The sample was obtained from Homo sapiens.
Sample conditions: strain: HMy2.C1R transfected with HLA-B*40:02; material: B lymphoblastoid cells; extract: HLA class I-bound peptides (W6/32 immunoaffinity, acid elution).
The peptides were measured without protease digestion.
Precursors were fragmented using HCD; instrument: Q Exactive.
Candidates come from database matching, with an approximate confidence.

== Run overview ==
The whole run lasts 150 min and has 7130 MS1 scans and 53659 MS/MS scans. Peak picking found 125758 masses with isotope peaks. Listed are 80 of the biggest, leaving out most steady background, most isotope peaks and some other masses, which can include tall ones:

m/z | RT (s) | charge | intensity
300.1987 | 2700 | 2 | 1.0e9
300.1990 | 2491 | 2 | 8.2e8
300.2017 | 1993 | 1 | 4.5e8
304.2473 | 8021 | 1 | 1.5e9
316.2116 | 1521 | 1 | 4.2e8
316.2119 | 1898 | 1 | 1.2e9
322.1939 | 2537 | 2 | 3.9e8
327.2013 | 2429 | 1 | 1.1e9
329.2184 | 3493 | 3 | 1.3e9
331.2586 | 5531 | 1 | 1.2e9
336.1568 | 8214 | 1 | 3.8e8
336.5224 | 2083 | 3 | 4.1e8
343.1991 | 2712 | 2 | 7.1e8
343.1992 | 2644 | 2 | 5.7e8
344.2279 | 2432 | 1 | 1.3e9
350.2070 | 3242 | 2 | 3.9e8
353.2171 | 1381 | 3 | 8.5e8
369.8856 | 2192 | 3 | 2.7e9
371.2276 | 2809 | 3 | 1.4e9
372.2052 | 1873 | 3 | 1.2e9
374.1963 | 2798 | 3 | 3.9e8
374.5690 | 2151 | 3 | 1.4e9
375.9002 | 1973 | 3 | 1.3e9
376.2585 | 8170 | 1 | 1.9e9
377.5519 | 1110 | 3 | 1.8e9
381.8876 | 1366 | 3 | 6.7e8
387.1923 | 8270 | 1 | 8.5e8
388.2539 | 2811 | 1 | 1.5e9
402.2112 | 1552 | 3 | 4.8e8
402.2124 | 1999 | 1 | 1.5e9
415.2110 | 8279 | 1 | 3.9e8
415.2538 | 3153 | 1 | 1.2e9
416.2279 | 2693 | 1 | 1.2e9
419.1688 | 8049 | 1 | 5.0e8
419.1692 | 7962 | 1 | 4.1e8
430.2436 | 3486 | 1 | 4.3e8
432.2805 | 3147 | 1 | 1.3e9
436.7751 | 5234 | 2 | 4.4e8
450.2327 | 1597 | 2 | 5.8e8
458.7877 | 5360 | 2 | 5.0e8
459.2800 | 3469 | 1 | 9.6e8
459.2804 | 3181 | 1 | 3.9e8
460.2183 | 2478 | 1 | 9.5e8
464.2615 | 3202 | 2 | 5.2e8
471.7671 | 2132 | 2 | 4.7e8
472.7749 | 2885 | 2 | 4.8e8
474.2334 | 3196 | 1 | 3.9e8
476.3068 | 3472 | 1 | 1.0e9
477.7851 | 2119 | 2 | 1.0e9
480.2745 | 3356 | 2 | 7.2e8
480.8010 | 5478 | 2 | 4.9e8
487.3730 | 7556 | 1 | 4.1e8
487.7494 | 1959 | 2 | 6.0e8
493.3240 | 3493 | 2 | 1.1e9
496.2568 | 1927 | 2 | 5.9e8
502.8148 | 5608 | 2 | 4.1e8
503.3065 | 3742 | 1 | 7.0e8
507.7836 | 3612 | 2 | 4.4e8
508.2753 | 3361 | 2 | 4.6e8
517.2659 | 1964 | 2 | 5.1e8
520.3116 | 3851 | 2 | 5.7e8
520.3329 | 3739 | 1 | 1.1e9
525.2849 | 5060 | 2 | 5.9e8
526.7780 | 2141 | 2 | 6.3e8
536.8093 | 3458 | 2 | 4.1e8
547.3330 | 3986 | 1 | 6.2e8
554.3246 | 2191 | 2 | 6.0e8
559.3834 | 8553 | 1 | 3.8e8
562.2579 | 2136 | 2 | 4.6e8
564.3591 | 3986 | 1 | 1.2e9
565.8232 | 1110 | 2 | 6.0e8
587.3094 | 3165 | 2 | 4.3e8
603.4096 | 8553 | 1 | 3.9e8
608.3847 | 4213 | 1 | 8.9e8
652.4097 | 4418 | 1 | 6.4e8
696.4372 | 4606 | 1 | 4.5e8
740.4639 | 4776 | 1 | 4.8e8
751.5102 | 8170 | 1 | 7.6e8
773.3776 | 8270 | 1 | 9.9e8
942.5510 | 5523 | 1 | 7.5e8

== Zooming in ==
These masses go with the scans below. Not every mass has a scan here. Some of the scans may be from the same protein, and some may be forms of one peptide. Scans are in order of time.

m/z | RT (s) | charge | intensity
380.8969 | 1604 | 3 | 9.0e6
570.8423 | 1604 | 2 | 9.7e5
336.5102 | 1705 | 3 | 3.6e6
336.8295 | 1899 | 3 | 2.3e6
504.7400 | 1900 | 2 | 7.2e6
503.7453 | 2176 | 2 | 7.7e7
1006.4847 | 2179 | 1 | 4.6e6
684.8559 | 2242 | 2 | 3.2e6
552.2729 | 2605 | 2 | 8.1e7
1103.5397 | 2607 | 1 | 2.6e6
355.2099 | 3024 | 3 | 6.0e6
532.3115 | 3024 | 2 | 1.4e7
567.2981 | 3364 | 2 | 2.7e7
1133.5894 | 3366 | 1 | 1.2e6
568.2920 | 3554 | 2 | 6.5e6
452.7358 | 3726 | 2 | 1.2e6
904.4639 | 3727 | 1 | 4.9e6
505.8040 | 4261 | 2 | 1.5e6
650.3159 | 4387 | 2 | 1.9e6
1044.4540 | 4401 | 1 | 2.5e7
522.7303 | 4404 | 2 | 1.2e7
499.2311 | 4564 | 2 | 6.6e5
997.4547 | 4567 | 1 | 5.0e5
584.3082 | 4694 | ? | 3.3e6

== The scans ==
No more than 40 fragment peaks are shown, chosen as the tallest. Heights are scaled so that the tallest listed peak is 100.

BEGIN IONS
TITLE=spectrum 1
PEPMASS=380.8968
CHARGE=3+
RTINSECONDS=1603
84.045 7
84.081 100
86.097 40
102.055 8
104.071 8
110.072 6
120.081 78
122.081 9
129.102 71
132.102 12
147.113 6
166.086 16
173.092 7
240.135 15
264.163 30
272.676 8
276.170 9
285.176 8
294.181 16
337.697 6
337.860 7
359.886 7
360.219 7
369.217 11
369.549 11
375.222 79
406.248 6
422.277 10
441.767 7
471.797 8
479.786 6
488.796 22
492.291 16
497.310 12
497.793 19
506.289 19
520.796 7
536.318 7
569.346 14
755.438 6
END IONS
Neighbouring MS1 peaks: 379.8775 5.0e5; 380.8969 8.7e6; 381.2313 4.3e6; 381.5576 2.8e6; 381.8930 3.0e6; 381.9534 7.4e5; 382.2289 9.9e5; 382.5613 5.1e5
Plausible peptides:
#1 KEKSVFKKF - high, 99%
Source protein: SWI/SNF-related matrix-associated actin-dependent regulator of chromatin subfamily A member 5 (SMARCA5, O60264) (or a close relative)
Identified fragments: 166.09 -> y1 +F, 294.18 -> y2 +K, 422.28 -> y3 +K, 569.35 -> y4 +F, 285.18 -> y4^2, 755.44 -> y6 +SV, 276.17 -> y2-H2O, 497.79 -> y8-H2O^2, 240.14 -> b2-H2O, 369.22 -> b3-NH3, 479.79 -> b8-NH3^2, 375.22 -> precursor-NH3^3, 84.05 -> E-H2O immonium, 84.08 -> K-NH3 immonium, 102.06 -> E immonium, 120.08 -> F immonium

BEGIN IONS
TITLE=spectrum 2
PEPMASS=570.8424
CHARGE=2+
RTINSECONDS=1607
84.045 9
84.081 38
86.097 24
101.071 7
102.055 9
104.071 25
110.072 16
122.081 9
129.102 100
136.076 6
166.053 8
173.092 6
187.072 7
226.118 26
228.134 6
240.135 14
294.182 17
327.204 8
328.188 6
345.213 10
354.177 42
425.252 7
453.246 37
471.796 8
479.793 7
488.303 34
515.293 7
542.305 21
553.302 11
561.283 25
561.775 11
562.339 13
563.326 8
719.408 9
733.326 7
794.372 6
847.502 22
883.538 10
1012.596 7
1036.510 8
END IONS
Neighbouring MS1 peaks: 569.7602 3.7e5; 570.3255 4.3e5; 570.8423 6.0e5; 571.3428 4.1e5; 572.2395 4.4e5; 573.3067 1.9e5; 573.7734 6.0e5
Plausible peptides:
#1 KEKSVFKKF - high, 99%
Source protein: SWI/SNF-related matrix-associated actin-dependent regulator of chromatin subfamily A member 5 (SMARCA5, O60264) (or a close relative)
Identified fragments: 294.18 -> y2 +KF, 883.54 -> y7, 719.41 -> b6, 847.50 -> b7 +K, 488.30 -> b8^2 +K, 240.14 -> b2-H2O, 228.13 -> b4-H2O^2, 479.79 -> b8-NH3^2, 84.05 -> E-H2O immonium, 84.08 -> K-NH3 immonium, 102.06 -> E immonium

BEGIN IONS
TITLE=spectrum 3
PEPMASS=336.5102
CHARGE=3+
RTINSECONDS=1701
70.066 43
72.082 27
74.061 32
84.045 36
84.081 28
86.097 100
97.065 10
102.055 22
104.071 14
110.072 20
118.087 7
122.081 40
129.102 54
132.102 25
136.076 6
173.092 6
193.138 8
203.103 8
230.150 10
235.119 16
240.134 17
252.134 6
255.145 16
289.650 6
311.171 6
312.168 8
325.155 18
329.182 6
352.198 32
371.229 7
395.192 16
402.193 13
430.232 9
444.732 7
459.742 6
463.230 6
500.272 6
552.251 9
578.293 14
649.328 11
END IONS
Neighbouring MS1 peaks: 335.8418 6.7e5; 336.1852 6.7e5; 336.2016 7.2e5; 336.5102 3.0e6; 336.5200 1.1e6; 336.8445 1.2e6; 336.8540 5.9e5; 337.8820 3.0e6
Plausible peptides:
#1 TEKAPEPHV - high, 99%
Source protein: Rho GDP-dissociation inhibitor 2 (ARHGDIB, P52566)
Identified fragments: 118.09 -> y1 +V, 255.15 -> y2 +H, 352.20 -> y3 +P, 578.29 -> y5 +PE, 289.65 -> y5^2, 649.33 -> y6 +A, 430.23 -> b4, 463.23 -> y4-H2O, 444.73 -> y8-H2O^2, 74.06 -> a1, 203.10 -> a2, 311.17 -> EKA-H2O internal, 329.18 -> EKA internal, 395.19 -> APEP internal, 70.07 -> P immonium, 72.08 -> V immonium, 84.05 -> E-H2O immonium, 84.08 -> K-NH3 immonium, 102.06 -> E immonium, 110.07 -> H immonium

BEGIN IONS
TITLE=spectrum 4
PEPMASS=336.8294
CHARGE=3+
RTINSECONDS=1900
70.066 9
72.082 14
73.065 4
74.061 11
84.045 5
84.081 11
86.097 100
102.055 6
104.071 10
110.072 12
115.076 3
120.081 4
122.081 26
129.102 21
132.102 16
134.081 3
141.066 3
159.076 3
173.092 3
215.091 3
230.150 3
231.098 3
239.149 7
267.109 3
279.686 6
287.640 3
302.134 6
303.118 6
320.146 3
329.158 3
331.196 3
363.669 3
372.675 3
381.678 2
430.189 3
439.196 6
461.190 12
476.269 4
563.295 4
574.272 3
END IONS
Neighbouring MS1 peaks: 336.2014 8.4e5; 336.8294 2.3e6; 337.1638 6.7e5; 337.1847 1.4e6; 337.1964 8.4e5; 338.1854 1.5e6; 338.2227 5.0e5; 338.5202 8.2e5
Plausible peptides:
#1 HEGHITSDL - high, 99%
Source protein: V-type proton ATPase subunit S1 (ATP6AP1, Q15904)
Identified fragments: 132.10 -> y1 +L, 267.11 -> b2 +HE, 461.19 -> b4 +GH, 231.10 -> b4^2, 574.27 -> b5 +I, 287.64 -> b5^2, 381.68 -> b7^2 +TS, 439.20 -> b8^2 +D, 329.16 -> b6-H2O^2, 372.68 -> b7-H2O^2, 430.19 -> b8-H2O^2, 74.06 -> T immonium, 84.05 -> E-H2O immonium, 86.10 -> L/I immonium, 102.06 -> E immonium, 110.07 -> H immonium

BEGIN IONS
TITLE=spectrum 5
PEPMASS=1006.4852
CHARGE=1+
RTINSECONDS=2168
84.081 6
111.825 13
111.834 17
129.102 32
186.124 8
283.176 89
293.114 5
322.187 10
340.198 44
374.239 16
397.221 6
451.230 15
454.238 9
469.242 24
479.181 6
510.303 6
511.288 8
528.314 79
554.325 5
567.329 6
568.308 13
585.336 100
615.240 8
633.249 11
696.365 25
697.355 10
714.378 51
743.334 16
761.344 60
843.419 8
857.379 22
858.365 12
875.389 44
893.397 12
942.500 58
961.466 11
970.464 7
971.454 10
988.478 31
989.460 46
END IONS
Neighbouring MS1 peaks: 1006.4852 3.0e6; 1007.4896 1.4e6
Plausible peptides:
#1 YEEGPGKNL - high, 99%
Source protein: Cytochrome c oxidase subunit 7C, mitochondrial (COX7C, P15954)
Identified fragments: 374.24 -> y3 +KNL, 528.31 -> y5 +PG, 585.34 -> y6 +G, 714.38 -> y7 +E, 843.42 -> y8 +E, 293.11 -> b2 +YE, 479.18 -> b4 +EG, 633.25 -> b6 +PG, 761.34 -> b7 +K, 875.39 -> b8 +N, 511.29 -> y5-NH3, 568.31 -> y6-NH3, 696.37 -> y7-H2O, 697.36 -> y7-NH3, 615.24 -> b6-H2O, 743.33 -> b7-H2O, 857.38 -> b8-H2O, 858.37 -> b8-NH3, 988.48 -> precursor-H2O, 989.46 -> precursor-NH3, 186.12 -> GK internal, 283.18 -> PGK internal, 340.20 -> GPGK internal, 397.22 -> PGKN internal, 84.08 -> K-NH3 immonium

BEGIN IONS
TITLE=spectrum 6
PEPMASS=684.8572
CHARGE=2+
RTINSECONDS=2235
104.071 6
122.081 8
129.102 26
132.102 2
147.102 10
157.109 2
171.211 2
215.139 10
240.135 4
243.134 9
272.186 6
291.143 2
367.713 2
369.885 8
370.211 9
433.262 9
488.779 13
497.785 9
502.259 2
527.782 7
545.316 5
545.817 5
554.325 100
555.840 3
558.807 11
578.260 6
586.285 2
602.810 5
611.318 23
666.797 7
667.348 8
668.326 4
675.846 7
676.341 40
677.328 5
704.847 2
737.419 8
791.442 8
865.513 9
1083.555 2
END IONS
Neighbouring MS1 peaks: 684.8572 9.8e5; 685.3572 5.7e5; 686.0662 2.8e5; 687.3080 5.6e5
Plausible peptides:
#1 REYELRKNNF - low, 60%
Source protein: Large ribosomal subunit protein uL5 (RPL11, P62913), if the peptide is right
Identified fragments: 791.44 -> y6, 1083.56 -> y8 +YE, 578.26 -> b4, 675.85 -> precursor-H2O^2, 676.34 -> precursor-NH3^2

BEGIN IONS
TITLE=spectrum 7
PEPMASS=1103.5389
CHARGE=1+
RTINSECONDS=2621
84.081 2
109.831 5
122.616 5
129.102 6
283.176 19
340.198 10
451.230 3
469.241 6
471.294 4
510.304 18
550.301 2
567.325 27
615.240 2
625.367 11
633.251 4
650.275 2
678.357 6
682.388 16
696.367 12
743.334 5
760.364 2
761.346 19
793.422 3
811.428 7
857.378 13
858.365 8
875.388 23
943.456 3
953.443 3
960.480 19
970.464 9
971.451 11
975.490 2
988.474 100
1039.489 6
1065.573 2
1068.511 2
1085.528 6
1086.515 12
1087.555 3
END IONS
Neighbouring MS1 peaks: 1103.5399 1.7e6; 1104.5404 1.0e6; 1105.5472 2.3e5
Against scan 5, this peptide measures about 97.05 Da heavier. Recurring here: that scan's b6, b7 and b8. Moved by the same mass: scan 5's y3 to 471.29 (y4 here), y5 to 625.37 (y6 here), y6 to 682.39 (y7 here), y7 to 811.43 (y8 here).
Plausible peptides:
#1 YEEGPGKNLP - high, 99%
Source protein: Cytochrome c oxidase subunit 7C, mitochondrial (COX7C, P15954)
Identified fragments: 471.29 -> y4, 625.37 -> y6 +PG, 682.39 -> y7 +G, 811.43 -> y8 +E, 633.25 -> b6, 761.35 -> b7 +K, 875.39 -> b8 +N, 988.47 -> b9 +L, 793.42 -> y8-H2O, 615.24 -> b6-H2O, 743.33 -> b7-H2O, 857.38 -> b8-H2O, 858.37 -> b8-NH3, 970.46 -> b9-H2O, 971.45 -> b9-NH3, 960.48 -> a9, 1085.53 -> precursor-H2O, 1086.52 -> precursor-NH3, 283.18 -> PGK internal, 340.20 -> GPGK internal, 510.30 -> PGKNL internal, 84.08 -> K-NH3 immonium

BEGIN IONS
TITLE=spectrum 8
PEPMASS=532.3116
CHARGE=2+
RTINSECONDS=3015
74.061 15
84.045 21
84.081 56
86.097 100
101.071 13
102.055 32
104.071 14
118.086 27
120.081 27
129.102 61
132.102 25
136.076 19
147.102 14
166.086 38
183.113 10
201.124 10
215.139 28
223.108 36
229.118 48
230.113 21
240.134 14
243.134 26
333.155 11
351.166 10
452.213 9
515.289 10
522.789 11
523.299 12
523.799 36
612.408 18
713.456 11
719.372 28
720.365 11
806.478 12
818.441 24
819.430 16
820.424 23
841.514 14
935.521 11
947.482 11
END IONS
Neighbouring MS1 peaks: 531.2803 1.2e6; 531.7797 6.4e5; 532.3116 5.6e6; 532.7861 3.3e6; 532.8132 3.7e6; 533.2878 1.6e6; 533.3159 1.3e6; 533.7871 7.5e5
Plausible peptides:
#1 KEKLLTQGF - high, 99%
Source protein: SWI/SNF-related matrix-associated actin-dependent regulator of chromatin subfamily A member 5 (SMARCA5, O60264) (or a close relative)
Identified fragments: 166.09 -> y1 +F, 223.11 -> y2 +G, 351.17 -> y3 +Q, 452.21 -> y4 +T, 806.48 -> y7 +KLL, 935.52 -> y8 +E, 612.41 -> b5, 713.46 -> b6 +T, 841.51 -> b7 +Q, 333.16 -> y3-H2O, 240.13 -> b2-H2O, 523.80 -> precursor-NH3^2, 74.06 -> T immonium, 84.05 -> E-H2O immonium, 84.08 -> K-NH3 immonium, 86.10 -> L/I immonium, 101.07 -> Q immonium, 102.06 -> E immonium, 120.08 -> F immonium

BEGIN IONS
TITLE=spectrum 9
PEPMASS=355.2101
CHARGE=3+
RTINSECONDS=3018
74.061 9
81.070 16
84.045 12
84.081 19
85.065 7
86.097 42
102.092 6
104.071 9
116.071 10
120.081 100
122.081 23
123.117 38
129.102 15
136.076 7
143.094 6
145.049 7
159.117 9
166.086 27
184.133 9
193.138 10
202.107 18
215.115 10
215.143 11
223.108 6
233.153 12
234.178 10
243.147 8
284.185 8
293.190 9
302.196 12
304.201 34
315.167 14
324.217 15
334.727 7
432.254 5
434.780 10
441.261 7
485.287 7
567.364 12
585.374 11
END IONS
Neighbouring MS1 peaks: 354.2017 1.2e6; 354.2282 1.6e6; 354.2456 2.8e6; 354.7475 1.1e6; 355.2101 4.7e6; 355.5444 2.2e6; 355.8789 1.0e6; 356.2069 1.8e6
Plausible peptides:
#1 KEKLLTQGF - fairly high, 90%
Source protein: SWI/SNF-related matrix-associated actin-dependent regulator of chromatin subfamily A member 5 (SMARCA5, O60264) (or a close relative)
Identified fragments: 166.09 -> y1 +F, 223.11 -> y2 +G, 441.26 -> b8-NH3^2, 74.06 -> T immonium, 84.05 -> E-H2O immonium, 84.08 -> K-NH3 immonium, 86.10 -> L/I immonium, 120.08 -> F immonium

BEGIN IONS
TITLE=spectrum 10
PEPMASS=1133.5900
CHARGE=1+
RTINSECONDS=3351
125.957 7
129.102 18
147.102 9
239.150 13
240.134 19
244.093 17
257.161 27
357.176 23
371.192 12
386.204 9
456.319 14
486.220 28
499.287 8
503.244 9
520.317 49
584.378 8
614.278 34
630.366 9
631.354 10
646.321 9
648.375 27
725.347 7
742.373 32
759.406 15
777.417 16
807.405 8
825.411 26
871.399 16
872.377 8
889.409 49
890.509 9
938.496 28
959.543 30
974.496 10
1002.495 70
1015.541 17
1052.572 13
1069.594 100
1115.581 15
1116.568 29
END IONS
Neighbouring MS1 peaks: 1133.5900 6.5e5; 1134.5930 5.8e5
Plausible peptides:
#1 NELEQKM[Oxidation]LL - high, 99%
Source protein: 26S proteasome non-ATPase regulatory subunit 14 (PSMD14, O00487)
Identified fragments: 520.32 -> y4, 648.38 -> y5 +Q, 777.42 -> y6 +E, 890.51 -> y7 +L, 244.09 -> b2 +NE, 357.18 -> b3 +L, 486.22 -> b4 +E, 614.28 -> b5 +Q, 742.37 -> b6 +K, 889.41 -> b7 +M[Oxidation], 1002.50 -> b8 +L, 456.32 -> y4-CH4SO, 584.38 -> y5-CH4SO, 631.35 -> y5-NH3, 759.41 -> y6-H2O, 725.35 -> b6-NH3, 825.41 -> b7-CH4SO, 871.40 -> b7-H2O, 872.38 -> b7-NH3, 938.50 -> b8-CH4SO, 974.50 -> a8, 1069.59 -> precursor-CH4SO, 1115.58 -> precursor-H2O, 1116.57 -> precursor-NH3, 257.16 -> QK internal, 371.19 -> LEQ internal, 386.20 -> EQK internal, 499.29 -> LEQK internal

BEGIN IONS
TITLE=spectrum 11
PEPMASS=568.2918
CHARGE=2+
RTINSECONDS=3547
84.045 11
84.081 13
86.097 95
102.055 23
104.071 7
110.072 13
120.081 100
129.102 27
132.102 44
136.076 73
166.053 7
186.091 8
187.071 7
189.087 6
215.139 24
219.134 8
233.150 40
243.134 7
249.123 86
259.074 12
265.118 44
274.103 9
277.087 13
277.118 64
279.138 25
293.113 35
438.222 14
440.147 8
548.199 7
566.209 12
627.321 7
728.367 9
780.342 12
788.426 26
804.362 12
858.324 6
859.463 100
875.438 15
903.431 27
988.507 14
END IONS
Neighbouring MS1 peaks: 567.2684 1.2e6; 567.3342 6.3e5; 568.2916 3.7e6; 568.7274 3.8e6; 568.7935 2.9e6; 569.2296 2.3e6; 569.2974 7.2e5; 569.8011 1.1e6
Plausible peptides:
#1 FEAGDRQVTL - high, 99%
Source protein: Kelch domain-containing protein 4 (KLHDC4, Q8TBB5)
Identified fragments: 132.10 -> y1 +L, 233.15 -> y2 +T, 788.43 -> y7, 859.46 -> y8 +A, 988.51 -> y9 +E, 277.12 -> b2 +FE, 804.36 -> b7, 903.43 -> b8 +V, 215.14 -> y2-H2O, 249.12 -> a2, 875.44 -> a8, 84.05 -> E-H2O immonium, 86.10 -> L/I immonium, 102.06 -> E immonium, 120.08 -> F immonium

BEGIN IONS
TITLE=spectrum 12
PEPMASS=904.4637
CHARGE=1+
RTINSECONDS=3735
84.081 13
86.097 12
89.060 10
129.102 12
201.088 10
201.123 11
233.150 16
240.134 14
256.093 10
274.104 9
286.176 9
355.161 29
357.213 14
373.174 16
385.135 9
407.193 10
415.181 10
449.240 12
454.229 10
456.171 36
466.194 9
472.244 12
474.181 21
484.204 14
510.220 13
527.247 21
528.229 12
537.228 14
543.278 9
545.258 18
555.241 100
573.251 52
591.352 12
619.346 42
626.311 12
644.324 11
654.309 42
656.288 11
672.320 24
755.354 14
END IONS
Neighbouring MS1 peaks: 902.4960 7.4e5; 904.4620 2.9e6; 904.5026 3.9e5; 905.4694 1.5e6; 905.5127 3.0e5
Plausible peptides:
#1 AEDGTVVTI - high, 99%
Source protein: Kelch domain-containing protein 4 (KLHDC4, Q8TBB5)
Identified fragments: 233.15 -> y2 +TI, 201.09 -> b2 +AE, 474.18 -> b5 +DGT, 573.25 -> b6 +V, 672.32 -> b7 +V, 456.17 -> b5-H2O, 555.24 -> b6-H2O, 654.31 -> b7-H2O, 755.35 -> b8-H2O, 545.26 -> a6, 644.32 -> a7, 201.12 -> TV internal, 256.09 -> DGT-H2O internal, 274.10 -> DGT internal, 357.21 -> GTVV internal, 373.17 -> DGTV internal, 86.10 -> L/I immonium

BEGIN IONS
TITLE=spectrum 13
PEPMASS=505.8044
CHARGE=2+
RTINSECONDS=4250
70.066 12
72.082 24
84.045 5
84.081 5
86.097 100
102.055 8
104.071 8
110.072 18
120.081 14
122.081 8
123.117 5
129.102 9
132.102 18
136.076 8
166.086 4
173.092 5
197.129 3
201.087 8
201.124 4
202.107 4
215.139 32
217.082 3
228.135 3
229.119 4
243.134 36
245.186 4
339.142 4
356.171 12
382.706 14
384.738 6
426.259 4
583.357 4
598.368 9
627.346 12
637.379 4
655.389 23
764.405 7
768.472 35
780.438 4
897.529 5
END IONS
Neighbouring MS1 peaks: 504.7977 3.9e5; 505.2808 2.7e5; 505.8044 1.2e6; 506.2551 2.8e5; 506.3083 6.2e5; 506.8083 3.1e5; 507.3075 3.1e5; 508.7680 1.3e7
Plausible peptides:
#1 LELGPRNVL - high, 99%
Source protein: V-type proton ATPase subunit S1 (ATP6AP1, Q15904)
Identified fragments: 132.10 -> y1 +L, 598.37 -> y5, 655.39 -> y6 +G, 768.47 -> y7 +L, 384.74 -> y7^2, 243.13 -> b2 +LE, 780.44 -> b7, 215.14 -> a2, 70.07 -> P immonium, 72.08 -> V immonium, 84.05 -> E-H2O immonium, 86.10 -> L/I immonium, 102.06 -> E immonium

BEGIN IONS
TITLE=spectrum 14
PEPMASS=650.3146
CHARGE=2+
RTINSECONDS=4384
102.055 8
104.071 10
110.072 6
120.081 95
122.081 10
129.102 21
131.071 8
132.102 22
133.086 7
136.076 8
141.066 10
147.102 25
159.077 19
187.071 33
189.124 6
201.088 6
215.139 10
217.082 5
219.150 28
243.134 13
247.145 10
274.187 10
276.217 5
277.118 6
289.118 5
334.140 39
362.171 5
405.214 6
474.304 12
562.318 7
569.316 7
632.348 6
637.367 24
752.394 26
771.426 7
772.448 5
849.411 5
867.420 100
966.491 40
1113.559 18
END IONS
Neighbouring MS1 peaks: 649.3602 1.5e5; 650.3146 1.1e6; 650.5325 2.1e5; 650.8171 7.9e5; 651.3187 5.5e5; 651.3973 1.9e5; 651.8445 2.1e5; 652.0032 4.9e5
Plausible peptides:
#1 GEFVDDYTVRV - high, 99%
Source protein: 26S proteasome non-ATPase regulatory subunit 14 (PSMD14, O00487)
Identified fragments: 274.19 -> y2 +RV, 474.30 -> y4 +TV, 637.37 -> y5 +Y, 752.39 -> y6 +D, 867.42 -> y7 +D, 966.49 -> y8 +V, 1113.56 -> y9 +F, 187.07 -> b2 +GE, 334.14 -> b3 +F, 849.41 -> y7-H2O, 159.08 -> a2, 219.15 -> FV-CO internal, 247.15 -> FV internal, 277.12 -> EF internal, 362.17 -> FVD internal, 102.06 -> E immonium, 120.08 -> F immonium, 136.08 -> Y immonium

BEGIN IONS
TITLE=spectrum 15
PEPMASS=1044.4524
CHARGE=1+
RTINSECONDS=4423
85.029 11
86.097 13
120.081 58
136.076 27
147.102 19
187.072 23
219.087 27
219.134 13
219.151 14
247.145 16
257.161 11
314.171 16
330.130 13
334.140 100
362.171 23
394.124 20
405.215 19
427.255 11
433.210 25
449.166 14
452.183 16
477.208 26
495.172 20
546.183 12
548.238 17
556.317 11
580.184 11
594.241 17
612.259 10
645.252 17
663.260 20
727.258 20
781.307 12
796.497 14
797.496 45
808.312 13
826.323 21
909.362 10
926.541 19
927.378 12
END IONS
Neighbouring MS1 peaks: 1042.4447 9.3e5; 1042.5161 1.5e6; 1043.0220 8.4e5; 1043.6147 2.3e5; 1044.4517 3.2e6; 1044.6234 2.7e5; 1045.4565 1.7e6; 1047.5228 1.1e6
Relative to scan 14, the neutral mass is about 255.17 Da lighter. The peaks in common include scan 14's b2 and b3. Moved by the same mass: scan 14's y4 to 219.13 (y2 here), y7 to 612.26 (y5 here).
Plausible peptides:
#1 GEFVDDYTV - high, 99%
Source protein: 26S proteasome non-ATPase regulatory subunit 14 (PSMD14, O00487)
Identified fragments: 219.13 -> y2 +TV, 612.26 -> y5 +DDY, 187.07 -> b2 +GE, 334.14 -> b3 +F, 433.21 -> b4 +V, 548.24 -> b5 +D, 663.26 -> b6 +D, 826.32 -> b7 +Y, 927.38 -> b8 +T, 594.24 -> y5-H2O, 645.25 -> b6-H2O, 808.31 -> b7-H2O, 909.36 -> b8-H2O, 405.22 -> a4, 219.15 -> FV-CO internal, 247.15 -> FV internal, 330.13 -> VDD internal, 362.17 -> FVD internal, 394.12 -> DDY internal, 495.17 -> DDYT internal, 120.08 -> F immonium, 136.08 -> Y immonium

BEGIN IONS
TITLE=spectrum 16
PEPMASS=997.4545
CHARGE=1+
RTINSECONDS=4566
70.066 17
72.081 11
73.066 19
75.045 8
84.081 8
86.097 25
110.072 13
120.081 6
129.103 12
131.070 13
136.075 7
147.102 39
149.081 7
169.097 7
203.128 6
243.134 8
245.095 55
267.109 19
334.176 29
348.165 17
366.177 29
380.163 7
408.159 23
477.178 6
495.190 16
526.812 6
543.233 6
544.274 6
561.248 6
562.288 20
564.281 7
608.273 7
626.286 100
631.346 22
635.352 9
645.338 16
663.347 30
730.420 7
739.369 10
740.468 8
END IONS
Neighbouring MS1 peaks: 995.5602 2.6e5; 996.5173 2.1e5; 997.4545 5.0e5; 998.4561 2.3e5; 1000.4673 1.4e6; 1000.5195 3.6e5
Plausible peptides:
#1 EELPM[Oxidation]YSL - fairly high, 90%
Source protein: Ubiquitin-conjugating enzyme E2 variant 3 (UEVLD, Q8IX04)
Identified fragments: 626.29 -> y5, 739.37 -> y6 +L, 562.29 -> y5-CH4SO, 608.27 -> y5-H2O, 408.16 -> PM[Oxidation]Y internal, 495.19 -> PM[Oxidation]YS internal, 70.07 -> P immonium, 86.10 -> L/I immonium, 136.08 -> Y immonium

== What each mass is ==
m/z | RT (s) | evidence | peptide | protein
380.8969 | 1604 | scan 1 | KEKSVFKKF | SMARCA5 (or a close relative)
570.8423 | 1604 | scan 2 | KEKSVFKKF | SMARCA5 (or a close relative)
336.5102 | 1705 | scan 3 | TEKAPEPHV | ARHGDIB
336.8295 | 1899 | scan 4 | HEGHITSDL | ATP6AP1
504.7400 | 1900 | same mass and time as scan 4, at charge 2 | HEGHITSDL | ATP6AP1
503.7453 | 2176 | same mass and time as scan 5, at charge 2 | YEEGPGKNL | COX7C
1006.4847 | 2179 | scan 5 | YEEGPGKNL | COX7C
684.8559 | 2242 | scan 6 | REYELRKNNF (uncertain) | RPL11, if the peptide is right
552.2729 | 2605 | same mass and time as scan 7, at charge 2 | YEEGPGKNLP | COX7C
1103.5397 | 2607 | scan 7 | YEEGPGKNLP | COX7C
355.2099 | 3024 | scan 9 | KEKLLTQGF | SMARCA5 (or a close relative)
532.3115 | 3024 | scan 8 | KEKLLTQGF | SMARCA5 (or a close relative)
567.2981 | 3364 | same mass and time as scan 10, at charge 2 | NELEQKM[Oxidation]LL | PSMD14
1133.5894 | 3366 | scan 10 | NELEQKM[Oxidation]LL | PSMD14
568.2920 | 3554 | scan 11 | FEAGDRQVTL | KLHDC4
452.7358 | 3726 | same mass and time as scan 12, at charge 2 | AEDGTVVTI | KLHDC4
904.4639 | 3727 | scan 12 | AEDGTVVTI | KLHDC4
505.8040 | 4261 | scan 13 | LELGPRNVL | ATP6AP1
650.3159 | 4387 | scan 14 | GEFVDDYTVRV | PSMD14
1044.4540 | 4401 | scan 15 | GEFVDDYTV | PSMD14
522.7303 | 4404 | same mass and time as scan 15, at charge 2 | GEFVDDYTV | PSMD14
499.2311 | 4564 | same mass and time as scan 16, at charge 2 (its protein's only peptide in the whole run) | EELPM[Oxidation]YSL | UEVLD (rests on one peptide)
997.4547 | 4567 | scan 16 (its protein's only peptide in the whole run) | EELPM[Oxidation]YSL | UEVLD (rests on one peptide)
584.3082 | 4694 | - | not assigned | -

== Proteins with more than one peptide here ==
- Scans 1, 2, 8 and 9: 2 peptides of SWI/SNF-related matrix-associated actin-dependent regulator of chromatin subfamily A member 5 (SMARCA5, O60264). These scans cover residues 292-300 and 834-842 of its 1052 residues. Each could also come from a close relative.
- Scans 4 and 13: 2 peptides of V-type proton ATPase subunit S1 (ATP6AP1, Q15904). These scans cover residues 64-72 and 82-90 of its 470 residues.
- Scans 5 and 7: 2 peptides of Cytochrome c oxidase subunit 7C, mitochondrial (COX7C, P15954). These scans cover residues 19-28 of its 63 residues.
- Scans 10, 14 and 15: 3 peptides of 26S proteasome non-ATPase regulatory subunit 14 (PSMD14, O00487). These scans cover residues 59-69 and 210-218 of its 310 residues.
- Scans 11 and 12: 2 peptides of Kelch domain-containing protein 4 (KLHDC4, Q8TBB5). These scans cover residues 390-398 and 451-460 of its 520 residues.